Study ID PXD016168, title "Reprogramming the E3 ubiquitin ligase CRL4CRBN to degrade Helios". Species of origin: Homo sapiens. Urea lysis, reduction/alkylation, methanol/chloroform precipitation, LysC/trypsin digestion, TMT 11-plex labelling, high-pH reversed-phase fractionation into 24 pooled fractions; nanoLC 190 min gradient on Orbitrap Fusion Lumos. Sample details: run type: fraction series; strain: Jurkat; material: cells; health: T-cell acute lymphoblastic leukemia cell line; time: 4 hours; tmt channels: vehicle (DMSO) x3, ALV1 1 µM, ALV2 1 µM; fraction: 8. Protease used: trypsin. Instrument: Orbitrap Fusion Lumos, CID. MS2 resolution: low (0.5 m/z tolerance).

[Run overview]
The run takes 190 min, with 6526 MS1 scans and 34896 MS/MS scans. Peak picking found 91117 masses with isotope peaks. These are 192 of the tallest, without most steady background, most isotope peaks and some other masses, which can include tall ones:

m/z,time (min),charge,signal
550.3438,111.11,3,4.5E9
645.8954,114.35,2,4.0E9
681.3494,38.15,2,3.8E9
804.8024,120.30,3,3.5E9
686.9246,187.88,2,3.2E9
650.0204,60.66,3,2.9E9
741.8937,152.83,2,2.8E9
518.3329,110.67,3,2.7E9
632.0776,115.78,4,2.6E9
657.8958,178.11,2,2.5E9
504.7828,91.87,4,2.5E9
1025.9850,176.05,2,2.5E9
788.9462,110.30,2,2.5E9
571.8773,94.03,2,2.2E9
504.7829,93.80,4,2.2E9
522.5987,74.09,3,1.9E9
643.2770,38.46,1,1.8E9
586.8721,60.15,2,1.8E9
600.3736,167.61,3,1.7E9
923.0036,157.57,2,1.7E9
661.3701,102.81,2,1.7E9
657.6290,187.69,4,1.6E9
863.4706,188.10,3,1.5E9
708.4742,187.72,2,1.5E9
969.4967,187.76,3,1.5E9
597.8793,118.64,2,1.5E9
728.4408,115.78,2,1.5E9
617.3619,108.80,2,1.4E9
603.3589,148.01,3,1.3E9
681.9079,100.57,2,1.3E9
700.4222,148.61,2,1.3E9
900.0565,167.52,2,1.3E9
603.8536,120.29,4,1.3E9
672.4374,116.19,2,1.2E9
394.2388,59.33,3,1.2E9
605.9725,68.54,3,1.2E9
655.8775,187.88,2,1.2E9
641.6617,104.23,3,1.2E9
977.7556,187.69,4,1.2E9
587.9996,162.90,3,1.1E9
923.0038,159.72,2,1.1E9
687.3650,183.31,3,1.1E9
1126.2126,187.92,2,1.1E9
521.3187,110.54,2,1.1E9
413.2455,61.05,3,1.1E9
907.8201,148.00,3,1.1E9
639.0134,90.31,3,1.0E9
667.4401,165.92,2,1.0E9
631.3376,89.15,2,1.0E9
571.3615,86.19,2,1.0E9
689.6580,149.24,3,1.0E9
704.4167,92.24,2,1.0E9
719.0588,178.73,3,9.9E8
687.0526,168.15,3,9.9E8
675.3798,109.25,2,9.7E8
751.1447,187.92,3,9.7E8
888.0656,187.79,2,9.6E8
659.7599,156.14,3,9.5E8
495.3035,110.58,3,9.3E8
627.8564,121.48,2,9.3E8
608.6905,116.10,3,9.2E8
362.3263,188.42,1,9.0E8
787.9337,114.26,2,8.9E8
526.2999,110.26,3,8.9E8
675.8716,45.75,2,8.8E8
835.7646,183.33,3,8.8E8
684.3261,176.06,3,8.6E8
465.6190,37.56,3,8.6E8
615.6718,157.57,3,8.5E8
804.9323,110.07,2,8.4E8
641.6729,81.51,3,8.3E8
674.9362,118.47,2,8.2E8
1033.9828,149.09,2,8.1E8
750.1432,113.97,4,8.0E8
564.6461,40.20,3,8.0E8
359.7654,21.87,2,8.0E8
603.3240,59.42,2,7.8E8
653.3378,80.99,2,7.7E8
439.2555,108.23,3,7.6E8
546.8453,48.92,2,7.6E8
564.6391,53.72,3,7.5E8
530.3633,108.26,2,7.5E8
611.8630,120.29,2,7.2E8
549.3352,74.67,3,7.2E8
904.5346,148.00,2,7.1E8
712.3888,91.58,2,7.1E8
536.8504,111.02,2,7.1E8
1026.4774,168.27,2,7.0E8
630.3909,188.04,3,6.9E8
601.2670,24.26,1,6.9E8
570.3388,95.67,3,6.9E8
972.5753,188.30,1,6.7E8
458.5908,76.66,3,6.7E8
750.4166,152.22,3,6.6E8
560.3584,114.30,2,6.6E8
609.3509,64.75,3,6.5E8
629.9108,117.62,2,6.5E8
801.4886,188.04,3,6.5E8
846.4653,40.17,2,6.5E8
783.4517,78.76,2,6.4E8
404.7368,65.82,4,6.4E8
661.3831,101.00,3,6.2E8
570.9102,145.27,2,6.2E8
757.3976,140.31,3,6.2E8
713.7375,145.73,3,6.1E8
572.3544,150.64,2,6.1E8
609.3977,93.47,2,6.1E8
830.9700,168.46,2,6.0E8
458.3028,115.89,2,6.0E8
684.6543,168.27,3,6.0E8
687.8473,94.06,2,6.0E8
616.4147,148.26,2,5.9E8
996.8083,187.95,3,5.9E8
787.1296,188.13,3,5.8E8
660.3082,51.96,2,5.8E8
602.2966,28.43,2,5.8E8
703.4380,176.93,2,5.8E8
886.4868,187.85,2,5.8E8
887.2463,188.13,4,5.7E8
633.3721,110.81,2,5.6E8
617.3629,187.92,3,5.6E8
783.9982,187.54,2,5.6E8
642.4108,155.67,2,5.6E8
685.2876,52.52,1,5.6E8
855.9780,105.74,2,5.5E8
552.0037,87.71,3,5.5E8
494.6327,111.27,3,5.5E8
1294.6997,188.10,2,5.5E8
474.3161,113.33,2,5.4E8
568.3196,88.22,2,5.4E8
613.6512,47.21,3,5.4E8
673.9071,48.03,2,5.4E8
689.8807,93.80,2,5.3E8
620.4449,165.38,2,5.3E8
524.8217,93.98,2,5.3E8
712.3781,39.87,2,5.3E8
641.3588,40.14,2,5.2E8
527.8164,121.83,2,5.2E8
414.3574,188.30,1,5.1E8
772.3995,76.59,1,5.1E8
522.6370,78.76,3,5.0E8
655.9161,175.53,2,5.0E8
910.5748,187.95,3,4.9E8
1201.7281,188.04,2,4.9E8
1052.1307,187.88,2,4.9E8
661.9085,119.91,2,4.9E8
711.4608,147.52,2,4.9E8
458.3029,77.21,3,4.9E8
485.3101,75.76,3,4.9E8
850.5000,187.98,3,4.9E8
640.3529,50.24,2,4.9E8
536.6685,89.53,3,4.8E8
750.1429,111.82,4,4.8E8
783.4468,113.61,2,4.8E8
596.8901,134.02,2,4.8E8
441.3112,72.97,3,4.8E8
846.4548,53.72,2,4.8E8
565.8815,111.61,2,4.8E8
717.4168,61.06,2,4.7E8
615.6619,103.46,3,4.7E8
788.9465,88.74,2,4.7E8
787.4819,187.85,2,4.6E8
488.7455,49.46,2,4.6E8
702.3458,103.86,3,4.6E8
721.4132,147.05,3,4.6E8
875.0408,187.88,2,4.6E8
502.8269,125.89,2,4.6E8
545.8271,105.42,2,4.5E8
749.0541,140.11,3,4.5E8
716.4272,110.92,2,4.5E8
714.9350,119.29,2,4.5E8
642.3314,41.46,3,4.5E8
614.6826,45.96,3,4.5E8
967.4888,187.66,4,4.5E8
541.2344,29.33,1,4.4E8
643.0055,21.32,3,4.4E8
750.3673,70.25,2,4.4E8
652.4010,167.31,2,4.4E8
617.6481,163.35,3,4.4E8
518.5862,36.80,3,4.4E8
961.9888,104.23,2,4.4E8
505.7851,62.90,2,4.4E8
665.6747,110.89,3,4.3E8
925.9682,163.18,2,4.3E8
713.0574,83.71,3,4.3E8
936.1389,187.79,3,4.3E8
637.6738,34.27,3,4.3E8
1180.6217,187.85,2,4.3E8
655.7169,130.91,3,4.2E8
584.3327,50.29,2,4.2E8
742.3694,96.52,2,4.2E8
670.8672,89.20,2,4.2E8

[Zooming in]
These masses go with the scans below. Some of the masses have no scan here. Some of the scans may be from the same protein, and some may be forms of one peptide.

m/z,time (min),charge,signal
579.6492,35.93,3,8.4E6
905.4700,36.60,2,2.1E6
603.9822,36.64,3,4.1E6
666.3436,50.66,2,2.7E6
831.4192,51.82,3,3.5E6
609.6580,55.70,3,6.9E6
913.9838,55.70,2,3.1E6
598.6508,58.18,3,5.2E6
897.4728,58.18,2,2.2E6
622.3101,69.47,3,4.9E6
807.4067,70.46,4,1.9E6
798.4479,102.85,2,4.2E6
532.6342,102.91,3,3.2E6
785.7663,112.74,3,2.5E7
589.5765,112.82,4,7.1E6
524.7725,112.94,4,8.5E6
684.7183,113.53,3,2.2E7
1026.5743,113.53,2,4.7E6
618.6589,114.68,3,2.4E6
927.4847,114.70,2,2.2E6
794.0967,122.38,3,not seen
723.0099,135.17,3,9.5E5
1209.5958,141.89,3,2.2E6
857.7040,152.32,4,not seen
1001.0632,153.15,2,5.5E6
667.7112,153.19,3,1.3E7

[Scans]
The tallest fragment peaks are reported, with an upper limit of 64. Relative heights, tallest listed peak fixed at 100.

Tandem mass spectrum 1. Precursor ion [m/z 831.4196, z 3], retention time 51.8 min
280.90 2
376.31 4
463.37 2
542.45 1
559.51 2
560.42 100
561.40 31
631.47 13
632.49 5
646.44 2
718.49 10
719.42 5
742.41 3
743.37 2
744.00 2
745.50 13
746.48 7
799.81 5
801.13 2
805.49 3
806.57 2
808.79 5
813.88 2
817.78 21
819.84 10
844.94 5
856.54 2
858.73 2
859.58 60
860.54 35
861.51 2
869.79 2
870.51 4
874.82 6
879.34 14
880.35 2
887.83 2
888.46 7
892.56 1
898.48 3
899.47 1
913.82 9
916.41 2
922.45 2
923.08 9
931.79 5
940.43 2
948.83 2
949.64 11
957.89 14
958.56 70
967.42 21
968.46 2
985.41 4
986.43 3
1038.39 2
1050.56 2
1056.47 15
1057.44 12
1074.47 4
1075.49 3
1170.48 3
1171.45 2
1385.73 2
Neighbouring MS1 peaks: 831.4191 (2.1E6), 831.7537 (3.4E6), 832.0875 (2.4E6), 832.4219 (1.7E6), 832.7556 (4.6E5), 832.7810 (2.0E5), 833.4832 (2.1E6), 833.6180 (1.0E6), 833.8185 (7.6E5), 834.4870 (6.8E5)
Labelled peaks: 280.90 -> y(3)++ | 376.31 -> y(1) | 463.37 -> y(2) | 560.42 -> y(3) | 561.40 -> y(3) M+1 | 631.47 -> y(4) | 632.49 -> y(4) M+1 | 646.44 -> b(4) | 718.49 -> y(5) | 719.42 -> y(5) M+1 | 745.50 -> b(5) | 746.48 -> b(5) M+1 | 805.49 -> y(6) | 806.57 -> y(6) M+1 | 817.78 -> y(14)++ | 859.58 -> b(6) | 860.54 -> b(6) M+1 | 879.34 -> b(15)-H2O++ or b(15)-NH3++ | 892.56 -> y(7) | 931.79 -> b(16)++ | 957.89 -> b(17)-H2O++ | 967.42 -> b(17)++
Assignment: (+229.16)-ISSEVNPPSDETDSSSAPSK(+229.16)
Match confidence: secure, 99%

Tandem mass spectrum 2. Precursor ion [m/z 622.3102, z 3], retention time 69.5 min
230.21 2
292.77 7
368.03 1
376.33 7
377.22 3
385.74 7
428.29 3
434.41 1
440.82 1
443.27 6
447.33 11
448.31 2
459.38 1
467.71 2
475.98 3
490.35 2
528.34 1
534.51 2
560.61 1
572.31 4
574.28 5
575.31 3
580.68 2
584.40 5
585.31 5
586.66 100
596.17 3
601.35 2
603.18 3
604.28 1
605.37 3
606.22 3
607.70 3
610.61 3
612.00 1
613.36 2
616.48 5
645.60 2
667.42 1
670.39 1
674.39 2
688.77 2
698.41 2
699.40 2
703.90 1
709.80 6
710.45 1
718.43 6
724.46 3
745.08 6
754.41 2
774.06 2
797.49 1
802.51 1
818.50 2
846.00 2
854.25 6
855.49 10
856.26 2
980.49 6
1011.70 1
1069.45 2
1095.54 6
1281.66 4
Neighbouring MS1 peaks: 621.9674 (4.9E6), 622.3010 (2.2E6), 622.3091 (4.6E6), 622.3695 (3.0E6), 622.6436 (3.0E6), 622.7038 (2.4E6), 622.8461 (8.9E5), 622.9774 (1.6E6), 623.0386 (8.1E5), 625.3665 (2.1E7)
Labelled peaks: 292.77 -> y(3)++ | 376.33 -> y(1) | 385.74 -> y(5)++ | 443.27 -> y(6)++ | 447.33 -> y(2) | 448.31 -> y(2) M+1 | 574.28 -> y(8)++ | 584.40 -> y(3) | 585.31 -> b(3)-H2O | 709.80 -> b(10)++ | 718.43 -> b(4) | 745.08 -> y(11)++ | 980.49 -> b(6) | 1095.54 -> b(7) | 1281.66 -> b(9)
Assignment: (+229.16)-FPEDFDDGEHAK(+229.16)
Match confidence: secure, 99%

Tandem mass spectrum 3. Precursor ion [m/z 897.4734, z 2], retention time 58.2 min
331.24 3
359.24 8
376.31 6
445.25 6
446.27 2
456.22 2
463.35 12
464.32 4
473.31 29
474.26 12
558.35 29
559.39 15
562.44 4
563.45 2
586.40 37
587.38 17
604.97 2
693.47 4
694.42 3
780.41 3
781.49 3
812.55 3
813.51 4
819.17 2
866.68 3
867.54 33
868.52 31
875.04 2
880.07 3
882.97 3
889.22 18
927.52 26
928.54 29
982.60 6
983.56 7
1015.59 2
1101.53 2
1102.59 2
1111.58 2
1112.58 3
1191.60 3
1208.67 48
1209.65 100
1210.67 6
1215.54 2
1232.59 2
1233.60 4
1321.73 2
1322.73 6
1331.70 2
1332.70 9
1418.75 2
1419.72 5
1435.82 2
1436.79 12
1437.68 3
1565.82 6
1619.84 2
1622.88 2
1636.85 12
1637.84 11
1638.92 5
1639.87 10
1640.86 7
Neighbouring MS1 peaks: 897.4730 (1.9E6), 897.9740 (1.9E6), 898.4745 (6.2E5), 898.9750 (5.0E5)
Labelled peaks: 331.24 -> a(1) | 359.24 -> b(1) | 376.31 -> y(1) | 456.22 -> b(2)-NH3 | 463.35 -> y(2) | 464.32 -> y(2) M+1 | 473.31 -> b(2) | 474.26 -> b(2) M+1 | 558.35 -> a(3) | 562.44 -> y(3) | 563.45 -> y(3) M+1 | 586.40 -> b(3) | 587.38 -> b(3) M+1 | 604.97 -> y(9)++ | 693.47 -> y(4) | 780.41 -> y(5) | 812.55 -> b(5) | 867.54 -> y(6) | 927.52 -> b(6) | 982.60 -> y(7) | 1101.53 -> b(8) | 1111.58 -> y(8) | 1191.60 -> y(9)-NH3 | 1208.67 -> y(9) | 1215.54 -> b(9)-NH3 | 1232.59 -> b(9) | 1321.73 -> y(10) | 1331.70 -> b(10) | 1435.82 -> y(11)
Assignment: (+229.16)-ENIPEDSSMVSK(+229.16)
Match confidence: secure, 99%

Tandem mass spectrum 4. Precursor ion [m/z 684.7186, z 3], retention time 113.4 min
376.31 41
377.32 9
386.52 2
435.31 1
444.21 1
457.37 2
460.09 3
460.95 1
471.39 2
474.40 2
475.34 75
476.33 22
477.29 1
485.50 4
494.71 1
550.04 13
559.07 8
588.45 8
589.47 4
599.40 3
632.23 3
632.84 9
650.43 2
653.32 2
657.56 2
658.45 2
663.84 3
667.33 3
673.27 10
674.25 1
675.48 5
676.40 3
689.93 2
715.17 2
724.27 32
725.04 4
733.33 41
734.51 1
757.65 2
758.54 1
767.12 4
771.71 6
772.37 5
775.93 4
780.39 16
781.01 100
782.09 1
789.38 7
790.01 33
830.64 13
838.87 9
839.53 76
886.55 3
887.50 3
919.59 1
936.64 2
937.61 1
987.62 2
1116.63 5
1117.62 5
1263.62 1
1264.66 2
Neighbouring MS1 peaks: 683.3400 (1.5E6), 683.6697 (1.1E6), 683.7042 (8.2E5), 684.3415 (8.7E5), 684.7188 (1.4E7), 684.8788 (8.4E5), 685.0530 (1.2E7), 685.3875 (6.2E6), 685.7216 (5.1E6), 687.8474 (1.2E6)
Labelled peaks: 376.31 -> y(1) | 377.32 -> y(1) M+1 | 475.34 -> y(2) | 476.33 -> y(2) M+1 | 550.04 -> b(8)-H2O++ | 588.45 -> y(3) | 589.47 -> y(3) M+1 | 599.40 -> b(3) | 675.48 -> y(4) | 733.33 -> b(11)++ | 780.39 -> b(12)-H2O++ | 838.87 -> b(13)++ | 886.55 -> b(6) | 1116.63 -> b(8) | 1263.62 -> b(9)
Assignment: (+229.16)-QIQGTETEFNSLVK(+229.16)
Match confidence: secure, 99%

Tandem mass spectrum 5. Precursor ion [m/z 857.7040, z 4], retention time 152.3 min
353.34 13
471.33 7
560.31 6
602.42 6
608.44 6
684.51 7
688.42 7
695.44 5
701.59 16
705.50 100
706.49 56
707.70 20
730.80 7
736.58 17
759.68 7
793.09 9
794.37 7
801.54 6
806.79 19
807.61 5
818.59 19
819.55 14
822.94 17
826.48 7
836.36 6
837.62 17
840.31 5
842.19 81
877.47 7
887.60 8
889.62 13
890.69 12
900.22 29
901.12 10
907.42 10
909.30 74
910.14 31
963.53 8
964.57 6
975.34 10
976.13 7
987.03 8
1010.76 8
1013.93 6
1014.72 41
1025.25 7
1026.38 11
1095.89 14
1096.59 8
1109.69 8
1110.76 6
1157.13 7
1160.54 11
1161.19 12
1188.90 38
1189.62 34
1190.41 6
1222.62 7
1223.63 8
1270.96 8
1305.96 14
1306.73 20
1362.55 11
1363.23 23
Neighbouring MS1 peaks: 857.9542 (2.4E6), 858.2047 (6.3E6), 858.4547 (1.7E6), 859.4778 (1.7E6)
Labelled peaks: nothing assigned
Assignment: unassigned

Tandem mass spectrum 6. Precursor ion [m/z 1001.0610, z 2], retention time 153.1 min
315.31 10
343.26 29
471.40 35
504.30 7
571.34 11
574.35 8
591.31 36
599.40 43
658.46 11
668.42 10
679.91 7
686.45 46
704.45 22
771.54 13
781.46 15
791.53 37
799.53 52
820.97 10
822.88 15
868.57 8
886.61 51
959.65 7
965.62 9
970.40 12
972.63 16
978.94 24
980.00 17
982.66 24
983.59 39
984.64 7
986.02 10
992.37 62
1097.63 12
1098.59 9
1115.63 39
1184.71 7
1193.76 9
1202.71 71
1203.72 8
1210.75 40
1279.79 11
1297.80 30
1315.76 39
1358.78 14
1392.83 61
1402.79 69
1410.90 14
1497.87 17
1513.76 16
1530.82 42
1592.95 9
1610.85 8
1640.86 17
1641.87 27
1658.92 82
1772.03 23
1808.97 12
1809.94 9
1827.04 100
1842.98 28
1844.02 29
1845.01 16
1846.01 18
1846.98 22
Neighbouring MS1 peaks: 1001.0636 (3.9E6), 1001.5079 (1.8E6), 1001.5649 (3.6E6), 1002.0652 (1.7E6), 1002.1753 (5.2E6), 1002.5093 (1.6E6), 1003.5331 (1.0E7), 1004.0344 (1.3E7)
Labelled peaks: 315.31 -> a(1) | 343.26 -> b(1) | 471.40 -> b(2) | 504.30 -> y(4) | 571.34 -> a(3) | 574.35 -> y(5)-NH3 | 591.31 -> y(5) | 599.40 -> b(3) | 658.46 -> a(4) or y(12)++ | 668.42 -> b(4)-H2O | 686.45 -> b(4) | 704.45 -> y(6) | 771.54 -> a(5) | 781.46 -> b(5)-H2O | 791.53 -> y(7) | 799.53 -> b(5) | 820.97 -> y(15)-H2O++ | 868.57 -> b(6)-H2O | 886.61 -> b(6) | 972.63 -> a(7) | 982.66 -> b(7)-H2O | 983.59 -> b(7)-NH3 | 992.37 -> precursor-H2O++ | 1097.63 -> b(8) | 1115.63 -> y(10) | 1184.71 -> y(11)-H2O | 1193.76 -> b(9)-NH3 | 1202.71 -> y(11) | 1203.72 -> y(11) M+1 | 1210.75 -> b(9) | 1279.79 -> b(10)-H2O | 1297.80 -> b(10) | 1315.76 -> y(12) | 1392.83 -> b(11)-H2O | 1402.79 -> y(13) | 1410.90 -> b(11) | 1497.87 -> b(12) | 1513.76 -> y(14)-NH3 | 1530.82 -> y(14) | 1592.95 -> b(13)-H2O | 1610.85 -> b(13) | 1640.86 -> y(15)-H2O | 1641.87 -> y(15)-NH3 | 1658.92 -> y(15) | 1808.97 -> b(15)-H2O | 1809.94 -> b(15)-H2O M+1 | 1827.04 -> b(15)
Assignment: (+229.16)-IQQSLSNPLSISLTDR
Match confidence: secure, 99%

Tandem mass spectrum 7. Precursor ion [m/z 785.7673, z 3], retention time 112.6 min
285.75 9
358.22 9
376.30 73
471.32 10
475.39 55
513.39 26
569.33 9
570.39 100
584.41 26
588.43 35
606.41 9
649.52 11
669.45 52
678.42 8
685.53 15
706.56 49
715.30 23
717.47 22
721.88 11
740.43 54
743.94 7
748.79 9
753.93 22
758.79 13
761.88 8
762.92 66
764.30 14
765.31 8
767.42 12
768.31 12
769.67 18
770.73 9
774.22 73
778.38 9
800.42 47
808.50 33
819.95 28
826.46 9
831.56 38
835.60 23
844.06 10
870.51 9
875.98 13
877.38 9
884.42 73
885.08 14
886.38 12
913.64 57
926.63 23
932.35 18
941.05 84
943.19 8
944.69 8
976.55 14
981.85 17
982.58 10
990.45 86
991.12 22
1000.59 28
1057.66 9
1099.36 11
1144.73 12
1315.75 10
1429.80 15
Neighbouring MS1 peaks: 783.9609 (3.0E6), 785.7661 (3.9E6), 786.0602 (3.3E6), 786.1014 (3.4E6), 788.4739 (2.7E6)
Labelled peaks: 285.75 -> y(3)++ | 358.22 -> b(1) | 376.30 -> y(1) | 471.32 -> b(2) | 513.39 -> y(2) | 570.39 -> y(3) | 584.41 -> b(3) | 606.41 -> y(9)++ | 669.45 -> y(4) | 678.42 -> y(11)++ | 685.53 -> b(4) | 706.56 -> b(12)-H2O++ | 715.30 -> b(12)++ | 721.88 -> y(12)++ | 740.43 -> y(5) | 778.38 -> y(13)++ | 800.42 -> b(5) | 808.50 -> b(13)++ | 844.06 -> b(14)++ | 884.42 -> b(15)-H2O++ | 886.38 -> y(15)++ | 913.64 -> b(6) | 926.63 -> y(6) | 943.19 -> y(16)++ | 982.58 -> b(7)-H2O | 990.45 -> b(17)++ | 1000.59 -> b(7) | 1057.66 -> b(8) | 1144.73 -> b(9) | 1315.75 -> b(11) | 1429.80 -> b(12)
Assignment: (+229.16)-QLITDISGSGNNWAVGHK(+229.16)
Match confidence: secure, 99%

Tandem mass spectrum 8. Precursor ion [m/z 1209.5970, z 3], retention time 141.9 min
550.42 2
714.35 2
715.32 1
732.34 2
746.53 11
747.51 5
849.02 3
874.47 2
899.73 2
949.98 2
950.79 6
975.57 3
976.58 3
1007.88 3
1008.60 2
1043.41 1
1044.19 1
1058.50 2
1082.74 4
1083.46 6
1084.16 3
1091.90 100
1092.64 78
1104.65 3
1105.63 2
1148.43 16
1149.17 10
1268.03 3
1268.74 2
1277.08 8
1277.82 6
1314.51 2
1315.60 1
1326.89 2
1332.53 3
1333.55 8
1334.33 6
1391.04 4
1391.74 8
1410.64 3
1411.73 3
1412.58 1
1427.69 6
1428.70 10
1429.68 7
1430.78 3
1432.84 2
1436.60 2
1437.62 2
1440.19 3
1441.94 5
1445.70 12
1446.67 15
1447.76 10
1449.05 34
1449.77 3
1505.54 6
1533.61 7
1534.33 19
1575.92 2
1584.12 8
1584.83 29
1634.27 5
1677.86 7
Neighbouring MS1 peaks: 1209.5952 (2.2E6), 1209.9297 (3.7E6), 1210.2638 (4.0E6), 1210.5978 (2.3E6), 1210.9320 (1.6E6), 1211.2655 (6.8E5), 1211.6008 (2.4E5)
Labelled peaks: 732.34 -> b(7) | 746.53 -> y(5) | 747.51 -> y(5) M+1 | 849.02 -> y(13)++ | 949.98 -> y(15)++ | 975.57 -> y(7) | 1082.74 -> y(18)-H2O++ | 1091.90 -> y(18)++ | 1104.65 -> y(8) | 1105.63 -> y(8) M+1 | 1148.43 -> y(19)++ | 1277.08 -> y(21)++ | 1332.53 -> b(12) | 1333.55 -> y(22)++ | 1391.04 -> y(23)++ | 1427.69 -> b(13)-H2O | 1428.70 -> b(13)-NH3 | 1429.68 -> b(13)-NH3 M+1 | 1445.70 -> b(13) | 1533.61 -> y(26)++ | 1584.12 -> y(27)++
Assignment: NC(+57.02)SVTGIDDLEQIPADTTDINHLETQPVSSK(+229.16)
Match confidence: secure, 99%

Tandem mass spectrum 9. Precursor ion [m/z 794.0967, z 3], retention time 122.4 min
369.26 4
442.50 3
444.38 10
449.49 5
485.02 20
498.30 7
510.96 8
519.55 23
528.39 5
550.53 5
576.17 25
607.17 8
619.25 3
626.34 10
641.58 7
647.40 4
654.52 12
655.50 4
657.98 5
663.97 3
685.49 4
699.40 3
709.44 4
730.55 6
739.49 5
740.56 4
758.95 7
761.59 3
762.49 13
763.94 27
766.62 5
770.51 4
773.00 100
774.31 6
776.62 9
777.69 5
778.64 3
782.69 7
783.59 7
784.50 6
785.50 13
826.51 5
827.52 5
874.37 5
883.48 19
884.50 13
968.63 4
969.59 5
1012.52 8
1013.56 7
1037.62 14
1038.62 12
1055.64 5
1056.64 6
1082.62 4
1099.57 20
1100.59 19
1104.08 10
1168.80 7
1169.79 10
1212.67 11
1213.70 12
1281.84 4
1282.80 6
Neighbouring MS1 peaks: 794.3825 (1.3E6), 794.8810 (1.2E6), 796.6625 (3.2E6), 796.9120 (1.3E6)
Labelled peaks: 369.26 -> y(3) | 444.38 -> b(2) | 485.02 -> b(7)++ | 498.30 -> y(4) | 550.53 -> y(10)++ | 607.17 -> y(11)++ | 626.34 -> y(5) | 641.58 -> b(10)++ | 654.52 -> b(4) | 655.50 -> b(4) M+1 | 739.49 -> y(6) | 826.51 -> y(7) | 883.48 -> y(8) | 884.50 -> y(8) M+1 | 968.63 -> b(7) | 1012.52 -> y(9) | 1037.62 -> b(8)-H2O | 1055.64 -> b(8) | 1099.57 -> y(10) | 1104.08 -> b(19)++ | 1168.80 -> b(9) | 1212.67 -> y(11) | 1281.84 -> b(10)
Assignment: (+229.16)-TLPLENASILSEGSLQEGHR
Match confidence: secure, 99%

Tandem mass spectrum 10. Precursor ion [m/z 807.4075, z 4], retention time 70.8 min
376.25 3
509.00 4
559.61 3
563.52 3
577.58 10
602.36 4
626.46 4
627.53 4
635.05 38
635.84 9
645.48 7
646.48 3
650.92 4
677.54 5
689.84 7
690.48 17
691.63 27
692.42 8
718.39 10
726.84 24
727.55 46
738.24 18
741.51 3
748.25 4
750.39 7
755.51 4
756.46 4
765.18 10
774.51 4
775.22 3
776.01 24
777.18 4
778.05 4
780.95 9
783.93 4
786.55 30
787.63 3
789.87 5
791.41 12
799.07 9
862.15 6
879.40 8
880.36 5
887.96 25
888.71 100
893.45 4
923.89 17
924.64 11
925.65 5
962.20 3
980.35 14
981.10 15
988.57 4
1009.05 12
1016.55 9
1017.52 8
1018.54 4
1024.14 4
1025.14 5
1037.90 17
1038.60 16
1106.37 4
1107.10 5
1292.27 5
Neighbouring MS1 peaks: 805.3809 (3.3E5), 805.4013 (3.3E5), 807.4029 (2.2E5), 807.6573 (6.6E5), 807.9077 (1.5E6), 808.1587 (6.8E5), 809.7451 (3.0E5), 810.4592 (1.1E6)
Labelled peaks: 376.25 -> y(1) | 577.58 -> b(8)++ | 635.05 -> b(9)++ | 689.84 -> y(10)++ | 691.63 -> b(10)++ | 726.84 -> b(11)++ | 879.40 -> b(6) | 880.36 -> b(6) M+1 | 887.96 -> y(14)++ | 923.89 -> y(15)++ or y(23)+++ | 980.35 -> y(16)++ | 1016.55 -> b(7) | 1037.90 -> y(17)++ | 1106.37 -> y(18)++
Assignment: (+229.16)-DNGEFSHHDLAPALDTGTTEEDRLK(+229.16)
Match confidence: secure, 99%

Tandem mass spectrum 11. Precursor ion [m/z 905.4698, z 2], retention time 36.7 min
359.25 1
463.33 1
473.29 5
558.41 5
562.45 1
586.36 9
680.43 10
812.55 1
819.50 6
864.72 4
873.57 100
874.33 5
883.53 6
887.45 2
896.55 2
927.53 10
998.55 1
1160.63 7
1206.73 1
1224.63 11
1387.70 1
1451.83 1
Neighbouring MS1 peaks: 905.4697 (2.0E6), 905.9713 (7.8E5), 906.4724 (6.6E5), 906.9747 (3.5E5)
Compared with scan 3, the neutral mass is about 15.99 Da heavier. Recurring here: that scan's b(2), b(3), b(5), b(6), y(2) and y(3). Shifted by that mass: scan 3's y(6) to 883.53, y(7) to 998.55, y(9) to 1224.63.
Labelled peaks: 463.33 -> y(2) | 473.29 -> b(2) | 558.41 -> a(3) | 562.45 -> y(3) | 586.36 -> b(3) | 812.55 -> b(5) | 883.53 -> y(6) | 896.55 -> precursor-H2O++ | 927.53 -> b(6) | 998.55 -> y(7) | 1224.63 -> y(9)
Assignment: (+229.16)-ENIPEDSSM(+15.99)VSK(+229.16)
Match confidence: secure, 99%

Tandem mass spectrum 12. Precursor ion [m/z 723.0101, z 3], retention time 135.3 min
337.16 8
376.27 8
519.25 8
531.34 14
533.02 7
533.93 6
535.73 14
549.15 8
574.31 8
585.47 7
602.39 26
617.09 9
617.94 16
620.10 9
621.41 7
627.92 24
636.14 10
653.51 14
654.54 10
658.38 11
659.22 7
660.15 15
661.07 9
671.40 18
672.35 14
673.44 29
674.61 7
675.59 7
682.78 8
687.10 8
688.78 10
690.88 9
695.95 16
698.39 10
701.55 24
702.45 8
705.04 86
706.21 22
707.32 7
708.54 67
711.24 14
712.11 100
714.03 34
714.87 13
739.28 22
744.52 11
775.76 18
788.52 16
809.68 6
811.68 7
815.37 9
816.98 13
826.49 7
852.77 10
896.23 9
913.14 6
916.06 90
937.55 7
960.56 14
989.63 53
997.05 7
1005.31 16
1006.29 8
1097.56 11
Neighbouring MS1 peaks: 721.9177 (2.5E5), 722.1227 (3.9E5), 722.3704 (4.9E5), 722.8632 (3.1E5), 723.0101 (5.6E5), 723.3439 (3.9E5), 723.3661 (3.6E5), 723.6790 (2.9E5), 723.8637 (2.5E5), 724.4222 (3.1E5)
Labelled peaks: 337.16 -> b(2) | 531.34 -> y(4) | 535.73 -> y(11)++ | 549.15 -> b(10)++ | 574.31 -> b(5)-H2O | 585.47 -> y(5)-NH3 | 602.39 -> y(5) | 627.92 -> y(13)++ | 671.40 -> y(14)++ | 673.44 -> y(6) | 674.61 -> y(6) M+1 | 712.11 -> b(14)++ | 739.28 -> b(6) | 744.52 -> y(7) | 788.52 -> y(16)++ | 815.37 -> y(8) | 816.98 -> y(17)++ | 826.49 -> b(7) | 916.06 -> y(19)++ | 989.63 -> y(20)++ | 997.05 -> b(20)++ | 1097.56 -> b(10)
Assignment: (+42.01)-M(+15.99)FPTGFSSPSPSAAAAAQEVR
Match confidence: secure, 99%

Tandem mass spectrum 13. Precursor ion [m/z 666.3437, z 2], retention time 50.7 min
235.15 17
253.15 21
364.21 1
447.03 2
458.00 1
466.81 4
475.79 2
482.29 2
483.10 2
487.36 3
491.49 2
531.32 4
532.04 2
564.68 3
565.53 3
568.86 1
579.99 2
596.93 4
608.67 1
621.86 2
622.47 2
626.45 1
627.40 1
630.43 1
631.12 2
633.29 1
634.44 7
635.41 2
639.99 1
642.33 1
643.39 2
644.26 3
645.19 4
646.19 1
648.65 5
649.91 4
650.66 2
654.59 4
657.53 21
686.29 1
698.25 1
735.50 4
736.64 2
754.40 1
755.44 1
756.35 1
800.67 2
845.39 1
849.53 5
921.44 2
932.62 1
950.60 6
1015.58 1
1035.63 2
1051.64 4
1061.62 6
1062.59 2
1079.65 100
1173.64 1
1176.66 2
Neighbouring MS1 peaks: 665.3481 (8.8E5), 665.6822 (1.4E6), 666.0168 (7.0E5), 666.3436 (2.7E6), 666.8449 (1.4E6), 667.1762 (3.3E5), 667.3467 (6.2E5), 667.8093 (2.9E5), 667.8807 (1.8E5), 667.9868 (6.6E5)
Labelled peaks: 235.15 -> y(2)-H2O | 253.15 -> y(2) | 487.36 -> b(3) | 634.44 -> b(4) | 635.41 -> b(4) M+1 | 657.53 -> precursor-H2O++ | 735.50 -> b(5) | 736.64 -> b(5) M+1 | 849.53 -> b(6) | 950.60 -> b(7) | 1051.64 -> a(8) | 1061.62 -> b(8)-H2O | 1079.65 -> b(8)
Assignment: (+229.16)-SGLFTNTEPH
Match confidence: secure, 99%

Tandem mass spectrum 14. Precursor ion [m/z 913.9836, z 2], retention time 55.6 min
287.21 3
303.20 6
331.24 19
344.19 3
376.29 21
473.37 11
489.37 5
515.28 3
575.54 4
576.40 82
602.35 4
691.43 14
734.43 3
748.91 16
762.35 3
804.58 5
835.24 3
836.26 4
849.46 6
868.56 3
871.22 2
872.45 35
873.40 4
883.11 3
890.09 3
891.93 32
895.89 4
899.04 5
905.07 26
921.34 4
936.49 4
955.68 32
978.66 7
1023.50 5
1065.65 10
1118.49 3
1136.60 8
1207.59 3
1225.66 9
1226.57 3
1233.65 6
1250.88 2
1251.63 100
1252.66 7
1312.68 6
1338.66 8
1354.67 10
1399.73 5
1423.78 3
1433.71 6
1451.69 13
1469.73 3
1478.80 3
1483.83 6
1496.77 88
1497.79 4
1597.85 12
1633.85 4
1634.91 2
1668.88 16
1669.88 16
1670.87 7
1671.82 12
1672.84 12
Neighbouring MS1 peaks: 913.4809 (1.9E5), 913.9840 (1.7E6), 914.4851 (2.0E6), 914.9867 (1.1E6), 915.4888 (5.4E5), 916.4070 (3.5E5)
Labelled peaks: 303.20 -> a(1) | 331.24 -> b(1) | 376.29 -> y(1) | 489.37 -> y(2) | 515.28 -> b(3) | 576.40 -> y(3) | 602.35 -> b(4) | 691.43 -> y(4) | 734.43 -> a(5) | 748.91 -> y(12)++ | 762.35 -> b(5) | 804.58 -> y(5) | 849.46 -> b(6) | 905.07 -> precursor-H2O++ | 936.49 -> b(7) | 978.66 -> y(7) | 1023.50 -> b(8) | 1065.65 -> y(8) | 1118.49 -> b(9)-H2O | 1136.60 -> b(9) | 1207.59 -> y(9)-H2O | 1225.66 -> y(9) | 1226.57 -> y(9) M+1 | 1233.65 -> b(10)-H2O | 1251.63 -> b(10) | 1252.66 -> b(10) M+1 | 1312.68 -> y(10) | 1338.66 -> b(11) | 1399.73 -> y(11) | 1423.78 -> a(12) | 1433.71 -> b(12)-H2O | 1451.69 -> b(12) | 1478.80 -> y(12)-H2O | 1496.77 -> y(12) | 1497.79 -> y(12) M+1
Assignment: (+229.16)-TPSSC(+57.02)SSSLDSIK(+229.16)
Match confidence: secure, 99%

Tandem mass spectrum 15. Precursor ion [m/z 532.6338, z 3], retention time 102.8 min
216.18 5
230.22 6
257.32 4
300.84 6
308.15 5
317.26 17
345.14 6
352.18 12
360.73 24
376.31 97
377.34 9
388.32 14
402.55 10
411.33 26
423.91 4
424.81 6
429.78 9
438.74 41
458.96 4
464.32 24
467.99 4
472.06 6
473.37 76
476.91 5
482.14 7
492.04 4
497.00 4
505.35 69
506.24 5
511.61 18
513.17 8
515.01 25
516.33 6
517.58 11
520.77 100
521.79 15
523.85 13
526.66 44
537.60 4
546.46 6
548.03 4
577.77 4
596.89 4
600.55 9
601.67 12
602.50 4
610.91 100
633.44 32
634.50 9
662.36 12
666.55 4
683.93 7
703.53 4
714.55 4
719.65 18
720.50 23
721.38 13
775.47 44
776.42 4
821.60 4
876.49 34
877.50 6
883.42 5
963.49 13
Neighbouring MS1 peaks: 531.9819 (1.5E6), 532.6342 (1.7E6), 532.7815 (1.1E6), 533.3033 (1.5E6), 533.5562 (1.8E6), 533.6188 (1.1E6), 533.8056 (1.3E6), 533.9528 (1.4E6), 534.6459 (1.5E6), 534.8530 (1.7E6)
Labelled peaks: 317.26 -> y(3)++ | 360.73 -> y(4)++ | 376.31 -> y(1) | 377.34 -> y(1) M+1 | 388.32 -> b(5)++ | 411.33 -> y(5)++ | 429.78 -> b(6)-H2O++ | 438.74 -> b(6)++ | 467.99 -> y(6)++ | 473.37 -> b(7)-H2O++ | 505.35 -> y(2) | 506.24 -> y(2) M+1 | 526.66 -> precursor-H2O+++ | 546.46 -> b(8)++ | 610.91 -> b(9)++ | 633.44 -> y(3) | 634.50 -> y(3) M+1 | 662.36 -> b(4) | 720.50 -> y(4) | 721.38 -> y(4) M+1 | 775.47 -> b(5) | 776.42 -> b(5) M+1 | 821.60 -> y(5) | 876.49 -> b(6) | 877.50 -> b(6) M+1 | 963.49 -> b(7)
Assignment: (+229.16)-MGPFLTSQEK(+229.16)
Match confidence: secure, 99%

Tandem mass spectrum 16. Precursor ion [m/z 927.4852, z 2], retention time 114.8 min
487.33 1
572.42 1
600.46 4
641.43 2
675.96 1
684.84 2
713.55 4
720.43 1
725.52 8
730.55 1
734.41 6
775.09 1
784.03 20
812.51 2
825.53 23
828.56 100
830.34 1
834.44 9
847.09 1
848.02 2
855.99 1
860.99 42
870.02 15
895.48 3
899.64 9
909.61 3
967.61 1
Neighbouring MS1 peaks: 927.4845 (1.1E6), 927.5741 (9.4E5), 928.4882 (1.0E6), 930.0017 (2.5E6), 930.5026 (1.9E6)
Labelled peaks: 725.52 -> b(11)-H2O++ | 734.41 -> b(11)++ | 784.03 -> b(12)++ | 825.53 -> b(13)-H2O++ | 834.44 -> b(13)++ | 860.99 -> b(14)-H2O++ | 870.02 -> b(14)++
Assignment: (+229.16)-LWSVDHGEQSVVTAP
Match confidence: secure, 99%

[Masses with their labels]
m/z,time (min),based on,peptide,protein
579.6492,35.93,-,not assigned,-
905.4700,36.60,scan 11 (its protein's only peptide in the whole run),(+229.16)-ENIPEDSSM(+15.99)VSK(+229.16),STK17B (rests on one peptide)
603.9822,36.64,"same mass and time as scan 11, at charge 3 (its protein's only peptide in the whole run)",(+229.16)-ENIPEDSSM(+15.99)VSK(+229.16),STK17B (rests on one peptide)
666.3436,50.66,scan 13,(+229.16)-SGLFTNTEPH,NUP107
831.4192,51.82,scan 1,(+229.16)-ISSEVNPPSDETDSSSAPSK(+229.16),EIF4G2
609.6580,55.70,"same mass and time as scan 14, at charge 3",(+229.16)-TPSSC(+57.02)SSSLDSIK(+229.16),KNL1
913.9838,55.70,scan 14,(+229.16)-TPSSC(+57.02)SSSLDSIK(+229.16),KNL1
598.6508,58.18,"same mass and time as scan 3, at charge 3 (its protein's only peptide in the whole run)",(+229.16)-ENIPEDSSMVSK(+229.16),STK17B (rests on one peptide)
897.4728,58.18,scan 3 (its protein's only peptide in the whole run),(+229.16)-ENIPEDSSMVSK(+229.16),STK17B (rests on one peptide)
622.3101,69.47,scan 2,(+229.16)-FPEDFDDGEHAK(+229.16),EIF2AK4
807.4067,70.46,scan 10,(+229.16)-DNGEFSHHDLAPALDTGTTEEDRLK(+229.16),NUP107
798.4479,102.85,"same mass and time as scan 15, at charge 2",(+229.16)-MGPFLTSQEK(+229.16),EIF2AK4
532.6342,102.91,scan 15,(+229.16)-MGPFLTSQEK(+229.16),EIF2AK4
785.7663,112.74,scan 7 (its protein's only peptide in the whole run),(+229.16)-QLITDISGSGNNWAVGHK(+229.16),TUBE1 (rests on one peptide)
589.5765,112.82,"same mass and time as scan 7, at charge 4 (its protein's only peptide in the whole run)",(+229.16)-QLITDISGSGNNWAVGHK(+229.16),TUBE1 (rests on one peptide)
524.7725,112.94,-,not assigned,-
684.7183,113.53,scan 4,(+229.16)-QIQGTETEFNSLVK(+229.16),EIF2AK4
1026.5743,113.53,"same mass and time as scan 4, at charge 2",(+229.16)-QIQGTETEFNSLVK(+229.16),EIF2AK4
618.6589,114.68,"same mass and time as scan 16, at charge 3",(+229.16)-LWSVDHGEQSVVTAP,TAB1
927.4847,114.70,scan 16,(+229.16)-LWSVDHGEQSVVTAP,TAB1
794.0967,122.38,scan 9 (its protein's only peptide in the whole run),(+229.16)-TLPLENASILSEGSLQEGHR,RBM18 (rests on one peptide)
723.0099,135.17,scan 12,(+42.01)-M(+15.99)FPTGFSSPSPSAAAAAQEVR,a variant or close relative of CUL4B
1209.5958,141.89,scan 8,NC(+57.02)SVTGIDDLEQIPADTTDINHLETQPVSSK(+229.16),KNL1
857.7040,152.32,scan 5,not assigned,-
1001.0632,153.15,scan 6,(+229.16)-IQQSLSNPLSISLTDR,KNL1
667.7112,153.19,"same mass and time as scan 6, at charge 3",(+229.16)-IQQSLSNPLSISLTDR,KNL1

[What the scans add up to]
- Scans 2, 4 and 15: 3 peptides of eIF-2-alpha kinase GCN2 (EIF2AK4, Q9P2K8). These scans cover residues 321-330, 339-352 and 962-973 of its 1649 residues.
- Scans 6, 8 and 14: 3 peptides of Outer kinetochore KNL1 complex subunit KNL1 (KNL1, Q8NG31). These scans cover residues 573-588, 1688-1718 and 1843-1855 of its 2342 residues.
- Scans 10 and 13: 2 peptides of Nuclear pore complex protein Nup107 (NUP107, P57740). These scans cover residues 119-128 and 647-671 of its 925 residues.